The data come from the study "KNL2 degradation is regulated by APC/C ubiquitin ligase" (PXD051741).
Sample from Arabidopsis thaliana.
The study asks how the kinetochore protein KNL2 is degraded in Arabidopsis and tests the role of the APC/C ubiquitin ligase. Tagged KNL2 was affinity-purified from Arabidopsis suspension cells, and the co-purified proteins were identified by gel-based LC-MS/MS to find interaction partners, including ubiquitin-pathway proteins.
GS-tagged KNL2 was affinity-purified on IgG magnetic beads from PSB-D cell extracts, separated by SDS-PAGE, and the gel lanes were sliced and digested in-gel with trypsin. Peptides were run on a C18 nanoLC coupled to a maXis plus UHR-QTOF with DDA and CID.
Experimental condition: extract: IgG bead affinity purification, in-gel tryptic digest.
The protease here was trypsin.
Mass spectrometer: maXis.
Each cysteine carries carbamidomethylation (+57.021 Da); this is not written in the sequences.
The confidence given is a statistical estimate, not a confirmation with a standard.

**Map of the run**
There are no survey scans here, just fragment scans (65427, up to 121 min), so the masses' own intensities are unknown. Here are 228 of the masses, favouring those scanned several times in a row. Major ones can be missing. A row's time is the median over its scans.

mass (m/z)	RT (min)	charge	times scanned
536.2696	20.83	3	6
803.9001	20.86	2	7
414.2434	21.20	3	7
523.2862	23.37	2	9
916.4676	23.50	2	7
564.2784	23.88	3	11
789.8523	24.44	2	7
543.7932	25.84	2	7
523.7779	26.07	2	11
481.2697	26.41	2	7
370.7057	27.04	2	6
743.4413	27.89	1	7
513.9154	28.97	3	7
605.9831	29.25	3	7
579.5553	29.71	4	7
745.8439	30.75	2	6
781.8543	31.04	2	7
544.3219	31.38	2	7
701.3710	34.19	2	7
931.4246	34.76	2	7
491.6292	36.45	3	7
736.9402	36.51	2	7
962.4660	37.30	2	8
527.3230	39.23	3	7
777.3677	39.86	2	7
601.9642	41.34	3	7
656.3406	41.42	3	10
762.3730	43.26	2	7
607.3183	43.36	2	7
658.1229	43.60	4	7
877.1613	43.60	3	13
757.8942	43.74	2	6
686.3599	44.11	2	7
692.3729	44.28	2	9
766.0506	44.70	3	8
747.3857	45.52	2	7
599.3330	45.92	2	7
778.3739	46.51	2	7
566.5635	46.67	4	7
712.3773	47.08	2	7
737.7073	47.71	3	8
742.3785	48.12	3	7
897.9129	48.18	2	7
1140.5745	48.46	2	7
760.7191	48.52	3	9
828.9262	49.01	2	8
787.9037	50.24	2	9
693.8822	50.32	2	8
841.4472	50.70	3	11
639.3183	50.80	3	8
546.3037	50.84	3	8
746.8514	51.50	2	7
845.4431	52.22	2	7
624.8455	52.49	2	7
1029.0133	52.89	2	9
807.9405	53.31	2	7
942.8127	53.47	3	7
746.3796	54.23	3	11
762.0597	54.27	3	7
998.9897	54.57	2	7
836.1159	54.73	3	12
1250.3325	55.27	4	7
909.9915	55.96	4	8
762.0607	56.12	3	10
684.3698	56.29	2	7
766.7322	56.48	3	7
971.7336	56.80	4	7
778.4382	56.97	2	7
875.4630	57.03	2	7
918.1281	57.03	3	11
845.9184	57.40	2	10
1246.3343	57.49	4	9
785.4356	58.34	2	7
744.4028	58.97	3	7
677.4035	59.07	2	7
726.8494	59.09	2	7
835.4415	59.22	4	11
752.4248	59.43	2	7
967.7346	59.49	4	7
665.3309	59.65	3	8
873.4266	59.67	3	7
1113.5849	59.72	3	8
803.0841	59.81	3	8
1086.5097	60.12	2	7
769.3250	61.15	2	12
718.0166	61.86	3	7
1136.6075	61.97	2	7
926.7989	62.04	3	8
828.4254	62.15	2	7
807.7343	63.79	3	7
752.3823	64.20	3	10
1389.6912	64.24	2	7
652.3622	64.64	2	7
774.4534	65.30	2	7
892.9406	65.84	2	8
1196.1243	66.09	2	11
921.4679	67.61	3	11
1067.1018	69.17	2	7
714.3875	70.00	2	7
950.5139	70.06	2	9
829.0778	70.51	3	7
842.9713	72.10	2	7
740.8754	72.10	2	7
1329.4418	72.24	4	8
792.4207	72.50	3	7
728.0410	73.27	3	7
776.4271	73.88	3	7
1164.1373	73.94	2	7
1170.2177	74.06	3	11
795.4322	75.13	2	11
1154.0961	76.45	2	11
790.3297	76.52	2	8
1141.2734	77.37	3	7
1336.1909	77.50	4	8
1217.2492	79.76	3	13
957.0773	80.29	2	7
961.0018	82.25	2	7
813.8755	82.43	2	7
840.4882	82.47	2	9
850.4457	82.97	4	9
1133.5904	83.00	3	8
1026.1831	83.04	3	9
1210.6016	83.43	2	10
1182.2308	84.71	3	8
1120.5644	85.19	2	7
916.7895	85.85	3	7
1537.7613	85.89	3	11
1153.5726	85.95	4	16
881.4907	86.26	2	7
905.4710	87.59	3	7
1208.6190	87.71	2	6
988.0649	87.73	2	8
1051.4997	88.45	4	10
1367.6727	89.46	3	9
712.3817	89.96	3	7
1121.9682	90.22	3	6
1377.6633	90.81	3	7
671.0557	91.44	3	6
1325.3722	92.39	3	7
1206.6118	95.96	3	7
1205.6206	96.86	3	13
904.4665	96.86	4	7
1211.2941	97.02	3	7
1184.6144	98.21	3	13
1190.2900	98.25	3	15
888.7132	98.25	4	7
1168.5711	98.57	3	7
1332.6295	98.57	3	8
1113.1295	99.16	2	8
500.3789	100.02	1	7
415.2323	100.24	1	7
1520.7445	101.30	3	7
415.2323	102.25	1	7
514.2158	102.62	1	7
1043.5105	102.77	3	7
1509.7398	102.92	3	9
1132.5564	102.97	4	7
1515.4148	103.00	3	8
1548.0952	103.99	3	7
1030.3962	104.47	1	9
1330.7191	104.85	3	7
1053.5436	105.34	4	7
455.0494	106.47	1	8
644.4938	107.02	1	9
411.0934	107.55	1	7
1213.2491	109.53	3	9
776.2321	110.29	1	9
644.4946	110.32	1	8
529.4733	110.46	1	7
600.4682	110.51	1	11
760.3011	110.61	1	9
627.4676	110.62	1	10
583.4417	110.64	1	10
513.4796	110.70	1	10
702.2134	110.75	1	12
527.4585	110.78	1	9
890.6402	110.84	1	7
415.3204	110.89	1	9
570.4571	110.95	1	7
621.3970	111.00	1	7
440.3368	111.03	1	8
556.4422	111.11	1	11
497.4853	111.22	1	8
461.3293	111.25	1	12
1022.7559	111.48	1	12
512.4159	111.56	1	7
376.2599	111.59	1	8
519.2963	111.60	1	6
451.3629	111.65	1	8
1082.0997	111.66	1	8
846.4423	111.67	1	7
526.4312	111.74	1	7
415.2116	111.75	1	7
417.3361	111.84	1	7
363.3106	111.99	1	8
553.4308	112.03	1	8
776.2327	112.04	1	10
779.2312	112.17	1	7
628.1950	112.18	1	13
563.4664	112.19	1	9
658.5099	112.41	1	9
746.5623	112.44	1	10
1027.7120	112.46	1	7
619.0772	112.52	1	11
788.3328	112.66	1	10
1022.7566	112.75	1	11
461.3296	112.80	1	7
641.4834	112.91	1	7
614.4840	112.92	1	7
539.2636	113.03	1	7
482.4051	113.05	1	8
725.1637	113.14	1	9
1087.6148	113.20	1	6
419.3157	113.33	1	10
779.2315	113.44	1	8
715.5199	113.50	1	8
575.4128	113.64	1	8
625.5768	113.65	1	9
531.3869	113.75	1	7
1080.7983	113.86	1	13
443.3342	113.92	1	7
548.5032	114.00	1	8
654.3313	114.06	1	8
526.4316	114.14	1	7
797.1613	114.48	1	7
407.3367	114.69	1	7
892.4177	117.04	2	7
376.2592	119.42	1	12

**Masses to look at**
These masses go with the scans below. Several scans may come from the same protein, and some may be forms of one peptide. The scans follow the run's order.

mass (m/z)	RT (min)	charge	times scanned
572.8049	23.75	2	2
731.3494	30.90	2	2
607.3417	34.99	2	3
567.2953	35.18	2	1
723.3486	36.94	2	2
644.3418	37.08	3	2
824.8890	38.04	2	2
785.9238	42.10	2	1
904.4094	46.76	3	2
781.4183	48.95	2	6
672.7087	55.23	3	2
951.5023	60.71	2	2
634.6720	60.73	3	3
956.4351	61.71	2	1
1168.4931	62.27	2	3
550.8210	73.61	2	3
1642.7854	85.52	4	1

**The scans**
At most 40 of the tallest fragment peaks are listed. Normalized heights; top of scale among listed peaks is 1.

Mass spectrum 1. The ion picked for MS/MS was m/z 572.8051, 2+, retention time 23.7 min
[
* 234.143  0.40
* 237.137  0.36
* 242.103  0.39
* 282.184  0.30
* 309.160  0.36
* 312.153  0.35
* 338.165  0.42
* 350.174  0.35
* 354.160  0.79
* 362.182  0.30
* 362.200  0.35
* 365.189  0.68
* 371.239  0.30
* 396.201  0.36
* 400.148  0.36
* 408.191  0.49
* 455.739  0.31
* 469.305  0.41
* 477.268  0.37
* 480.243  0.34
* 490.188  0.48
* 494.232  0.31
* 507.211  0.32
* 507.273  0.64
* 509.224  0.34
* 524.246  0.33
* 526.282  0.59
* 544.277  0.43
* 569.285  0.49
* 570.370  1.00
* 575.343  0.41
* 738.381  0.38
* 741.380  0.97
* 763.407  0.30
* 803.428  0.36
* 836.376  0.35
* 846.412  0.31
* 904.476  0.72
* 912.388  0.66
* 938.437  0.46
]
Best candidate: HVTLVTEMSK (good, 90%)
From: Vacuolar protein sorting-associated protein 45 homolog (VPS45, O49048)
Fragment annotation: 234.14 -> y2, 365.19 -> y3, 494.23 -> y4, 237.14 -> b2

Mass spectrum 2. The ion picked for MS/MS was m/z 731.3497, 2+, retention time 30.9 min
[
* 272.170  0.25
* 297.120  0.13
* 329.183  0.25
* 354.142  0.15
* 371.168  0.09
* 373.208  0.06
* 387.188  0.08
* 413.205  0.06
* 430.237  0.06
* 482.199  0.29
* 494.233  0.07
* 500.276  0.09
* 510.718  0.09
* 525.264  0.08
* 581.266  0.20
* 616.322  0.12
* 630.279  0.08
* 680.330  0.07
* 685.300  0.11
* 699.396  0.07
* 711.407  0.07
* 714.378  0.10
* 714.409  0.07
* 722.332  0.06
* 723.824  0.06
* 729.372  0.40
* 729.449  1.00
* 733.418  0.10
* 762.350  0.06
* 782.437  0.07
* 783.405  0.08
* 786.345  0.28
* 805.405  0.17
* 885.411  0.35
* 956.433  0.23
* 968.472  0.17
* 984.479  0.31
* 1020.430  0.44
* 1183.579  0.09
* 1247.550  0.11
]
Best candidate: TINLPDNEAEAM[+15.9949]K (good, 90%)
From: Ubiquitin carboxyl-terminal hydrolase 5 (UBP5, O22207)
Fragment annotation: 494.23 -> y4, 1020.43 -> y9, 510.72 -> y9 2+, 1247.55 -> y11, 329.18 -> b3, 968.47 -> b9, 956.43 -> y9-CH4SO

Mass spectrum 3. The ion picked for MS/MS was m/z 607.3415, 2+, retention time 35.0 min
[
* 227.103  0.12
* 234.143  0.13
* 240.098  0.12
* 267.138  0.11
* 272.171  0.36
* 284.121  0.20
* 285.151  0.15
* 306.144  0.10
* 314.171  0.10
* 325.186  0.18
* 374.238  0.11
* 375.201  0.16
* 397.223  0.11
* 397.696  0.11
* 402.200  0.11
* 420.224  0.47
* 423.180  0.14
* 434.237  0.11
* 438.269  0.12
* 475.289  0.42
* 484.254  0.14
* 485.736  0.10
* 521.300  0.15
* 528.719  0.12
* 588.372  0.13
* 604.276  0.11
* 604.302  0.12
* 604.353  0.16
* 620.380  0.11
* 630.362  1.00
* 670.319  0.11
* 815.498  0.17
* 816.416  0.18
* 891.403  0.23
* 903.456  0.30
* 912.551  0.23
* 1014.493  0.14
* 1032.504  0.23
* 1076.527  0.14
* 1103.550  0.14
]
Best candidate: AETPNLLTVQK (firm, 99%)
From: Protein RNA-directed DNA methylation 3 (RDM3, F4JW79)
Fragment annotation: 374.24 -> y3, 475.29 -> y4, 588.37 -> y5, 815.50 -> y7, 912.55 -> y8, 284.12 -> b3-H2O

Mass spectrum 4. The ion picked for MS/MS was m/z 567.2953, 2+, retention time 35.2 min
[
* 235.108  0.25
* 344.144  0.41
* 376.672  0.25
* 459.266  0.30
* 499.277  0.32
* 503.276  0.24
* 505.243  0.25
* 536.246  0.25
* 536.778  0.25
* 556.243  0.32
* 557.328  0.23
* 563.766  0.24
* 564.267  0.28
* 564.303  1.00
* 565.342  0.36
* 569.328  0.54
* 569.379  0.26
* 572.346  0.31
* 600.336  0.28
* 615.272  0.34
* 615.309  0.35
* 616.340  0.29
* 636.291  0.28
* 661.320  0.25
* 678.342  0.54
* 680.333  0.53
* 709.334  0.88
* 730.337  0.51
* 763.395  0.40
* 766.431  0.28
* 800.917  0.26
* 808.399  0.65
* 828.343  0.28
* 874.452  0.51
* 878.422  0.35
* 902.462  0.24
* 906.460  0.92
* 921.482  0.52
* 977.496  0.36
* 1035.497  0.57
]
Best candidate: GVVDYELNPK (good, 90%)
From: hypothetical protein (AXX17_At4g02970, A0A178UWP9)
Fragment annotation: 600.34 -> y5, 763.40 -> y6, 878.42 -> y7, 977.50 -> y8

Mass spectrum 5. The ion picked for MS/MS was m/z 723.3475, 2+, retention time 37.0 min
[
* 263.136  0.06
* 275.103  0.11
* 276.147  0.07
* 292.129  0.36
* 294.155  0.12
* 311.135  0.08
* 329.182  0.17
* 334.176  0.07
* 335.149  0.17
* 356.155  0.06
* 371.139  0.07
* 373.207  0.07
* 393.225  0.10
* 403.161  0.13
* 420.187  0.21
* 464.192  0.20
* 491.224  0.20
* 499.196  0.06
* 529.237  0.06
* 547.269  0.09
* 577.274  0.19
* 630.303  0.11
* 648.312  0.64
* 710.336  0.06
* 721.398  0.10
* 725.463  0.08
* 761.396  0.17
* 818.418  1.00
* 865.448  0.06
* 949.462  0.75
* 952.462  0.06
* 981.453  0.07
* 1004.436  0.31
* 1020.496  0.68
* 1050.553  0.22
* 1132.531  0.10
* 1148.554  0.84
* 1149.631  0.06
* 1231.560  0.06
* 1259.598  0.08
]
Against scan 2, this peptide measures about 16.00 Da lighter. The peaks in common include that scan's b3. Moved by the same mass: scan 2's y9 to 1004.44, y11 to 1231.56.
Best candidate: TINLPDNEAEAMK (good, 90%)
From: Ubiquitin carboxyl-terminal hydrolase 5 (UBP5, O22207)
Fragment annotation: 1004.44 -> y9, 1231.56 -> y11, 329.18 -> b3

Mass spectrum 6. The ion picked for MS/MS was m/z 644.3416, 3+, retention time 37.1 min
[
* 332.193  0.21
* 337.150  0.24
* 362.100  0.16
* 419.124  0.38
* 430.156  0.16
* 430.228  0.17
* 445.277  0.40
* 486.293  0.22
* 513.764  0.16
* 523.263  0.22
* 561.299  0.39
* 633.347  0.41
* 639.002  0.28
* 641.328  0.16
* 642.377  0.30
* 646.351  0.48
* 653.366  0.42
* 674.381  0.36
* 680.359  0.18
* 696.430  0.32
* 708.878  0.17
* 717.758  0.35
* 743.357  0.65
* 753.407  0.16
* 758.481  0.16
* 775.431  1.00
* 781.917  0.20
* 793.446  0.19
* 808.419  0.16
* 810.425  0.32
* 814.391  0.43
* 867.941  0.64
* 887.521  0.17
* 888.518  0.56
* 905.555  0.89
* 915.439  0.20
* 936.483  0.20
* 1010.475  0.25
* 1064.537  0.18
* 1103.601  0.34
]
Best candidate: unidentified
Some peaks fit a peptide that may have been co-isolated: GQSQLTISDIAR (2+), giving 561.30 -> y5, 674.38 -> y6, 775.43 -> y7, 888.52 -> y8, 1103.60 -> y10

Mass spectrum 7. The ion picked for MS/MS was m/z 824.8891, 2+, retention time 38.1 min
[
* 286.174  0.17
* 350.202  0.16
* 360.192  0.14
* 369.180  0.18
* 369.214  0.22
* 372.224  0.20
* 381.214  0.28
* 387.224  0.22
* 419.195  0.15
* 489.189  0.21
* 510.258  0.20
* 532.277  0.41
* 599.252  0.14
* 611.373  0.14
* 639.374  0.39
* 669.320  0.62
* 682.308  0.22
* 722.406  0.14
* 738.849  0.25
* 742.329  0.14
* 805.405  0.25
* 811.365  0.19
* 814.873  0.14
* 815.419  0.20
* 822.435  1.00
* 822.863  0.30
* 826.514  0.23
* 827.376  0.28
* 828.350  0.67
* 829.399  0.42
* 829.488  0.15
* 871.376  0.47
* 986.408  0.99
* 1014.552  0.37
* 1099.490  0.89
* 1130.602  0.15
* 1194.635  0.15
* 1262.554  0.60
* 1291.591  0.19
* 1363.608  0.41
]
Best candidate: TALTYIDSDGNWHR (firm, 99%)
From: ATPase 1, plasma membrane-type (AHA1, P20649)
Fragment annotation: 669.32 -> y5, 871.38 -> y7, 986.41 -> y8, 1099.49 -> y9, 1262.55 -> y10, 1363.61 -> y11, 682.31 -> y11 2+, 738.85 -> y12 2+, 286.17 -> b3, 387.22 -> b4, 369.21 -> b4-H2O, 532.28 -> b5-H2O

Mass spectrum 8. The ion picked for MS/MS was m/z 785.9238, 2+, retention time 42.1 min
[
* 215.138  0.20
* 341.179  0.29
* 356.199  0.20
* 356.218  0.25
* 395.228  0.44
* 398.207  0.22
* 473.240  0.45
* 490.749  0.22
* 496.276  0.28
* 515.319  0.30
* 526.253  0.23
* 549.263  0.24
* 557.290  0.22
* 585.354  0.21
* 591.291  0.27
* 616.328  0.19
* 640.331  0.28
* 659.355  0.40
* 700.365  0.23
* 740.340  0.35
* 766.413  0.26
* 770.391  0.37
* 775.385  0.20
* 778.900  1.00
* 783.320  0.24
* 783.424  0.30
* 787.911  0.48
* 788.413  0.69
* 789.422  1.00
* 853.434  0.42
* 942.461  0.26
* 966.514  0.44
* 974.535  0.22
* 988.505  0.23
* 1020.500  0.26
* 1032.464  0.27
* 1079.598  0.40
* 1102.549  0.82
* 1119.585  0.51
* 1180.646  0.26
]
Best candidate: LEILGGSTESAPVAAR (tentative, 60%); or something else (tentative, 40%)
From: RRM domain-containing protein (C24_LOCUS5525, A0A5S9WPV4), if the peptide is right
Fragment annotation: 988.51 -> y10, 1102.55 -> y12, 356.22 -> b3, 215.14 -> a2

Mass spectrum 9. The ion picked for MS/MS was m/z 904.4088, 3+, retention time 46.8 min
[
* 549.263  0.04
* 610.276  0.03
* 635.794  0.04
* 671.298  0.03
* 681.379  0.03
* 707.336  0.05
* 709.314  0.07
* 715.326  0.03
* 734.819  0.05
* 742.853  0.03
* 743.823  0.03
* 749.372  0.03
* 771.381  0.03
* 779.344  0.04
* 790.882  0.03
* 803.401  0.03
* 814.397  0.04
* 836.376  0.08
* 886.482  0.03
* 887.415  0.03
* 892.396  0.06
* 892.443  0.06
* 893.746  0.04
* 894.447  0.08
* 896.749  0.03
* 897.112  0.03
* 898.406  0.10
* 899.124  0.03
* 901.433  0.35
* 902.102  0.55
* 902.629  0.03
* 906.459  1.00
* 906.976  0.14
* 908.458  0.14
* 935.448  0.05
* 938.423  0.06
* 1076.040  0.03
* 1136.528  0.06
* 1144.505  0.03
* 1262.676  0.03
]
Best candidate: TPASEAGTVSGWGDTSASNVEASSWEK (good, 90%)
From: Protein RNA-directed DNA methylation 3 (RDM3, F4JW79)
Fragment annotation: 549.26 -> y4, 707.34 -> y6, 836.38 -> y7, 935.45 -> y8, 1136.53 -> y10, 715.33 -> b8, 814.40 -> b9, 901.43 -> b10, 1144.51 -> b12, 898.41 -> precursor-H2O 3+

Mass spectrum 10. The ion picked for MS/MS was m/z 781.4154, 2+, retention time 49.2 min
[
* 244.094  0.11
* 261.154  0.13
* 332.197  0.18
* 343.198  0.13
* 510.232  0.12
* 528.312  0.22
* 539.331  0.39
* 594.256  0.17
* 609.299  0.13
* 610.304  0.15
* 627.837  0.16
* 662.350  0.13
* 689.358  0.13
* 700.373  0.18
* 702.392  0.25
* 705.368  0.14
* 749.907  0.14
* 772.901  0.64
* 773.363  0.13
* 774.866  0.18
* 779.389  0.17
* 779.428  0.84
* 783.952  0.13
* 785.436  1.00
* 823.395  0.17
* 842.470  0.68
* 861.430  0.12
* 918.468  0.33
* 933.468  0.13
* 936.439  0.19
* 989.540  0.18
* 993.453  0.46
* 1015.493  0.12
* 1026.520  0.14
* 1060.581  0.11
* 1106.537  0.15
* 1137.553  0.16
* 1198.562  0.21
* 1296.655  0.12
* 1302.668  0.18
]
Best candidate: IAASLLGACFPGSAAR (good, 90%)
From: Protein transport protein SEC23 C (SEC23C, Q9SIJ7)
Fragment annotation: 705.37 -> y7, 936.44 -> y9, 993.45 -> y10, 1106.54 -> y11, 610.30 -> y12 2+, 689.36 -> y14 2+, 343.20 -> b4, 772.90 -> precursor-NH3 2+

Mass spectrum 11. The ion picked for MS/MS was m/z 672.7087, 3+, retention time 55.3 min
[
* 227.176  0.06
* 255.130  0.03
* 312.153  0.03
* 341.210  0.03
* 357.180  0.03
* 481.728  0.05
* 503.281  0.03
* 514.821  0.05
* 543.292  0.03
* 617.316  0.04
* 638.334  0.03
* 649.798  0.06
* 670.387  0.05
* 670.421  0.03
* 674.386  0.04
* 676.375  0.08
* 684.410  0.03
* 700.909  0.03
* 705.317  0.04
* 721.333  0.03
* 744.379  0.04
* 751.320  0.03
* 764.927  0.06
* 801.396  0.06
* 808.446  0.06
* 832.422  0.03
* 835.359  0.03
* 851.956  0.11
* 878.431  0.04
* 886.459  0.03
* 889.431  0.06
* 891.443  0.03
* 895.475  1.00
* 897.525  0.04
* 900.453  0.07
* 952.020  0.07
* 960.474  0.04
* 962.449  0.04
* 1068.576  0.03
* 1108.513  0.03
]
Best candidate: LISSSELEEFRPLIQVR (good, 90%)
From: Protein RNA-directed DNA methylation 3 (RDM3, F4JW79)
Fragment annotation: 514.82 -> y8 2+, 764.93 -> y12 2+, 808.45 -> y13 2+, 851.96 -> y14 2+, 895.48 -> y15 2+, 952.02 -> y16 2+, 227.18 -> b2, 617.32 -> b6, 886.46 -> y15-H2O 2+

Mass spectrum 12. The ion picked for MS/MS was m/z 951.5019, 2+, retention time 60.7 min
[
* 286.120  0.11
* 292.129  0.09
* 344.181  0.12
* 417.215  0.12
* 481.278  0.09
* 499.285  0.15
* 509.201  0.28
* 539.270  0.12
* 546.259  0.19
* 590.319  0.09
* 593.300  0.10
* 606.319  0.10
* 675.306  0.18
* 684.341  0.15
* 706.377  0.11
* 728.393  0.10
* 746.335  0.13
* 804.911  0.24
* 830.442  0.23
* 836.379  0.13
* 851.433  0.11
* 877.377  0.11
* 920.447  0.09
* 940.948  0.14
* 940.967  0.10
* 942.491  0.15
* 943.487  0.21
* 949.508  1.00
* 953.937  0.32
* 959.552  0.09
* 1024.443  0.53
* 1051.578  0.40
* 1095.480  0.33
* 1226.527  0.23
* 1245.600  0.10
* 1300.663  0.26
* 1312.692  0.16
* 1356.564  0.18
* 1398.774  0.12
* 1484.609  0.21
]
Best candidate: LETFVNFPIHDLDLTK (good, 90%)
From: Ubiquitin carboxyl-terminal hydrolase 5 (UBP5, O22207)
Fragment annotation: 1051.58 -> y9, 1312.69 -> y11, 706.38 -> y12 2+, 830.44 -> y14 2+, 344.18 -> b3, 590.32 -> b5, 851.43 -> b7

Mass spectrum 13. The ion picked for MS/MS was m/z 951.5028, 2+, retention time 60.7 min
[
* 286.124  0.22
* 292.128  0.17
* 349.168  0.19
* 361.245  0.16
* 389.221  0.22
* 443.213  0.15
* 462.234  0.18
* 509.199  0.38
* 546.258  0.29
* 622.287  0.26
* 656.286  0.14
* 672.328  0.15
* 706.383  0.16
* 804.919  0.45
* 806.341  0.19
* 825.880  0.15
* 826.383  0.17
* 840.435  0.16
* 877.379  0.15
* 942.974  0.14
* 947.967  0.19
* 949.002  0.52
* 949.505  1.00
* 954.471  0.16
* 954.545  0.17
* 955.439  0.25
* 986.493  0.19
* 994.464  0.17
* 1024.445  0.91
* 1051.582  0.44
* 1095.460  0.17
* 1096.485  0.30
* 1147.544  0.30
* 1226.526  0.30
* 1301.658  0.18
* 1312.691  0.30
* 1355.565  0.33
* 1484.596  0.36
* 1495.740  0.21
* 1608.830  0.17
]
Same precursor as scan 12 and at about the same time. Shared peaks include scan 12's y9, y11 and y12 2+.
Best candidate: LETFVNFPIHDLDLTK (good, 90%)
From: Ubiquitin carboxyl-terminal hydrolase 5 (UBP5, O22207)
Fragment annotation: 361.25 -> y3, 1051.58 -> y9, 1312.69 -> y11, 706.38 -> y12 2+, 942.97 -> precursor-NH3 2+

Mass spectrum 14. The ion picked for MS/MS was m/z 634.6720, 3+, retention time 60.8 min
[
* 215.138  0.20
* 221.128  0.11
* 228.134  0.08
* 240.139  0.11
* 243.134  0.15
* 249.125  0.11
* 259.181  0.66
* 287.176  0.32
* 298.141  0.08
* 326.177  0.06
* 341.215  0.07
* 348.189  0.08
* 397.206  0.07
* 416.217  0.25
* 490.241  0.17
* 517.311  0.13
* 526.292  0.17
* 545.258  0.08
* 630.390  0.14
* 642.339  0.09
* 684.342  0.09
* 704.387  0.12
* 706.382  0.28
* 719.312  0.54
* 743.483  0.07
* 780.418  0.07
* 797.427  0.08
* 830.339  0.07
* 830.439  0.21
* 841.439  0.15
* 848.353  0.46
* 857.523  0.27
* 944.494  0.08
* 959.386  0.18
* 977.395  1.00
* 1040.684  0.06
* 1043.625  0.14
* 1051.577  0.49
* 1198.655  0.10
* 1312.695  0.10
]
Same neutral mass as scan 13, at another charge and at about the same time. The peaks in common include that scan's y9, y11 and y12 2+.
Best candidate: LETFVNFPIHDLDLTK (good, 90%)
From: Ubiquitin carboxyl-terminal hydrolase 5 (UBP5, O22207)
Fragment annotation: 704.39 -> y6, 841.44 -> y7, 1051.58 -> y9, 526.29 -> y9 2+, 1198.66 -> y10, 1312.70 -> y11, 706.38 -> y12 2+, 830.44 -> y14 2+, 243.13 -> b2, 215.14 -> a2, 348.19 -> TFV internal

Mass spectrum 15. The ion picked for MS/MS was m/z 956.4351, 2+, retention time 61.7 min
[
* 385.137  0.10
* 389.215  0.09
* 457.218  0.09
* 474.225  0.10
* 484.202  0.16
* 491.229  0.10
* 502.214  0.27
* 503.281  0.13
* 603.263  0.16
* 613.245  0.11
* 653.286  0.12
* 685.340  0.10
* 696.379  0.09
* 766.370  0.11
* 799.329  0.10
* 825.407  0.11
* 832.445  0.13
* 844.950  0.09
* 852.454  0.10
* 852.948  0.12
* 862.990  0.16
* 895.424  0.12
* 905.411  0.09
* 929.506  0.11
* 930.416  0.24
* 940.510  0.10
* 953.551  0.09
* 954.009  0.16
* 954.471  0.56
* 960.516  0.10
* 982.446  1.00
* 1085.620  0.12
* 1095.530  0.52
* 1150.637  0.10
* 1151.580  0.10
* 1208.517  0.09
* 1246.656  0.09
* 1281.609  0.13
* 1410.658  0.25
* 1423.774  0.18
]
Best candidate: ETGDVEWISEIYGEER (good, 90%)
From: Protein RNA-directed DNA methylation 3 (RDM3, F4JW79)
Fragment annotation: 653.29 -> y5, 766.37 -> y6, 895.42 -> y7, 982.45 -> y8, 1095.53 -> y9, 1281.61 -> y10, 1410.66 -> y11, 502.21 -> b5, 930.42 -> b8, 385.14 -> b4-H2O, 484.20 -> b5-H2O, 613.25 -> b6-H2O, 799.33 -> b7-H2O

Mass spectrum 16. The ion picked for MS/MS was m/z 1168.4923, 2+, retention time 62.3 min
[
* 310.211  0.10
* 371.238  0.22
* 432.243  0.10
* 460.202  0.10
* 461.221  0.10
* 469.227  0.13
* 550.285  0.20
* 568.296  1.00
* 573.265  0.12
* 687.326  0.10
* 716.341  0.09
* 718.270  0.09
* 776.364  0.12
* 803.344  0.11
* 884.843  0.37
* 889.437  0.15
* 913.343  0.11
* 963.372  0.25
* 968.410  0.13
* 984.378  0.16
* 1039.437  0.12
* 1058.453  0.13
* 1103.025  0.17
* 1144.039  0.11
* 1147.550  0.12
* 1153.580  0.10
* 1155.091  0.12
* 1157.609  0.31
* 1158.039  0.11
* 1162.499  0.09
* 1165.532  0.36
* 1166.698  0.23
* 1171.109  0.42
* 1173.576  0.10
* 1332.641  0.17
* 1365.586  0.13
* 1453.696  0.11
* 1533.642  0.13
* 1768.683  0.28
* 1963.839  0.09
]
Best candidate: EEPLVPDEMWFCPQCNER (good, 90%)
From: Ubiquitin carboxyl-terminal hydrolase 5 (UBP5, O22207)
Fragment annotation: 803.34 -> y6, 963.37 -> y7, 1768.68 -> y13, 884.84 -> y13 2+, 1039.44 -> y16 2+, 469.23 -> b4, 568.30 -> b5, 1533.64 -> b12, 550.29 -> b5-H2O, 310.21 -> PLV internal

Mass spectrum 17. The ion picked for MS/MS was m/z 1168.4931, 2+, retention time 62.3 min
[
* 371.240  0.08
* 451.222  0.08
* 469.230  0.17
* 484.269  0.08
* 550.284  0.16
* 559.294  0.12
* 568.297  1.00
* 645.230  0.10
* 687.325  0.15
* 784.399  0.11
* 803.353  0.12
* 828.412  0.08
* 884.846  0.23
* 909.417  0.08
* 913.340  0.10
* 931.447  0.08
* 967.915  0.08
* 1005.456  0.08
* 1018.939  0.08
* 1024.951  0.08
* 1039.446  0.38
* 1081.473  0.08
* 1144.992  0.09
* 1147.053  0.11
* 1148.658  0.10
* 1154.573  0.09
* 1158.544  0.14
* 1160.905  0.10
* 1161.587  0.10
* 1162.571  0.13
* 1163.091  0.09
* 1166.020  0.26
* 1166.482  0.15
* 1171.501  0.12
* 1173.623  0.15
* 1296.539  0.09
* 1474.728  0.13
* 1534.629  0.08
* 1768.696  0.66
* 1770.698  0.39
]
The same precursor as scan 16 and at about the same time. Shared peaks include that scan's b4, b5, y6, y13, y13 2+ and y16 2+.
Best candidate: EEPLVPDEMWFCPQCNER (good, 90%)
From: Ubiquitin carboxyl-terminal hydrolase 5 (UBP5, O22207)
Fragment annotation: 803.35 -> y6, 1296.54 -> y9, 1768.70 -> y13, 884.85 -> y13 2+, 1039.45 -> y16 2+, 469.23 -> b4, 568.30 -> b5, 909.42 -> b8, 451.22 -> b4-H2O, 550.28 -> b5-H2O

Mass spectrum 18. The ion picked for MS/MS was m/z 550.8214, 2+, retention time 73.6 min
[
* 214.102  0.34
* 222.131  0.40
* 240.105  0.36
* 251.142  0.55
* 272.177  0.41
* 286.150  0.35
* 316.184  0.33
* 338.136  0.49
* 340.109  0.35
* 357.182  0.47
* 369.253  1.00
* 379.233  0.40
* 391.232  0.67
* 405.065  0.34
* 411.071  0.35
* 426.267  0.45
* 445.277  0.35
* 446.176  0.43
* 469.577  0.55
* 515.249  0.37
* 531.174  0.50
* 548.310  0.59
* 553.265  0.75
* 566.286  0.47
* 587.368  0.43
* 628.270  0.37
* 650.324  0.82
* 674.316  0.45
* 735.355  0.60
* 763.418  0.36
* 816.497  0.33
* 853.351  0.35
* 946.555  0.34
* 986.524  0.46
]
Best candidate: no peptide assigned

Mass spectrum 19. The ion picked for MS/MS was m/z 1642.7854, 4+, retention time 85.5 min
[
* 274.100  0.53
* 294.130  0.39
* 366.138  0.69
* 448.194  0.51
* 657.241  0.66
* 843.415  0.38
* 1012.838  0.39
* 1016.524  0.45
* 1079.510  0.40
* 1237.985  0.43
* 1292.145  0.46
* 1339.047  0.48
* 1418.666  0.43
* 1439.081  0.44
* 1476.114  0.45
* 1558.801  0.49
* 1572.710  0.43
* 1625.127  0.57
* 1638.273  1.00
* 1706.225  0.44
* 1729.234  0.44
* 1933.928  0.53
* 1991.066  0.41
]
Best candidate: not identified

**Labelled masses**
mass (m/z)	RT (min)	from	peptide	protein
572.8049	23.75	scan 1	HVTLVTEMSK	VPS45
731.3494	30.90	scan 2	TINLPDNEAEAM[+15.9949]K	UBP5
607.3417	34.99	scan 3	AETPNLLTVQK	RDM3
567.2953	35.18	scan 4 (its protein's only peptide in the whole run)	GVVDYELNPK	hypothetical protein (A0A178UWP9) (rests on one peptide)
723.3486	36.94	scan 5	TINLPDNEAEAMK	UBP5
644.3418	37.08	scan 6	unknown	-
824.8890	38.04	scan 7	TALTYIDSDGNWHR	AHA1
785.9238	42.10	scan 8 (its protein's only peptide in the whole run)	LEILGGSTESAPVAAR (uncertain)	RRM domain-containing protein (A0A5S9WPV4), if the peptide is right (rests on one peptide)
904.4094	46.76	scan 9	TPASEAGTVSGWGDTSASNVEASSWEK	RDM3
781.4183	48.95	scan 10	IAASLLGACFPGSAAR	SEC23C
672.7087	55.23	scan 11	LISSSELEEFRPLIQVR	RDM3
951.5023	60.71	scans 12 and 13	LETFVNFPIHDLDLTK	UBP5
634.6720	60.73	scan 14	LETFVNFPIHDLDLTK	UBP5
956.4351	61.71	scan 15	ETGDVEWISEIYGEER	RDM3
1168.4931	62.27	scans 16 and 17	EEPLVPDEMWFCPQCNER	UBP5
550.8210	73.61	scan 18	unknown	-
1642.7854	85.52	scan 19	unknown	-

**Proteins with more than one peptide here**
- Scans 2, 5, 12, 13, 14, 16 and 17: 3 peptides of Ubiquitin carboxyl-terminal hydrolase 5 (UBP5, O22207). These scans cover residues 709-721, 780-797 and 830-845 of its 924 residues.
- Scans 3, 9, 11 and 15: 4 peptides of Protein RNA-directed DNA methylation 3 (RDM3, F4JW79). These scans cover residues 225-235, 303-319, 372-387 and 778-804 of its 1493 residues.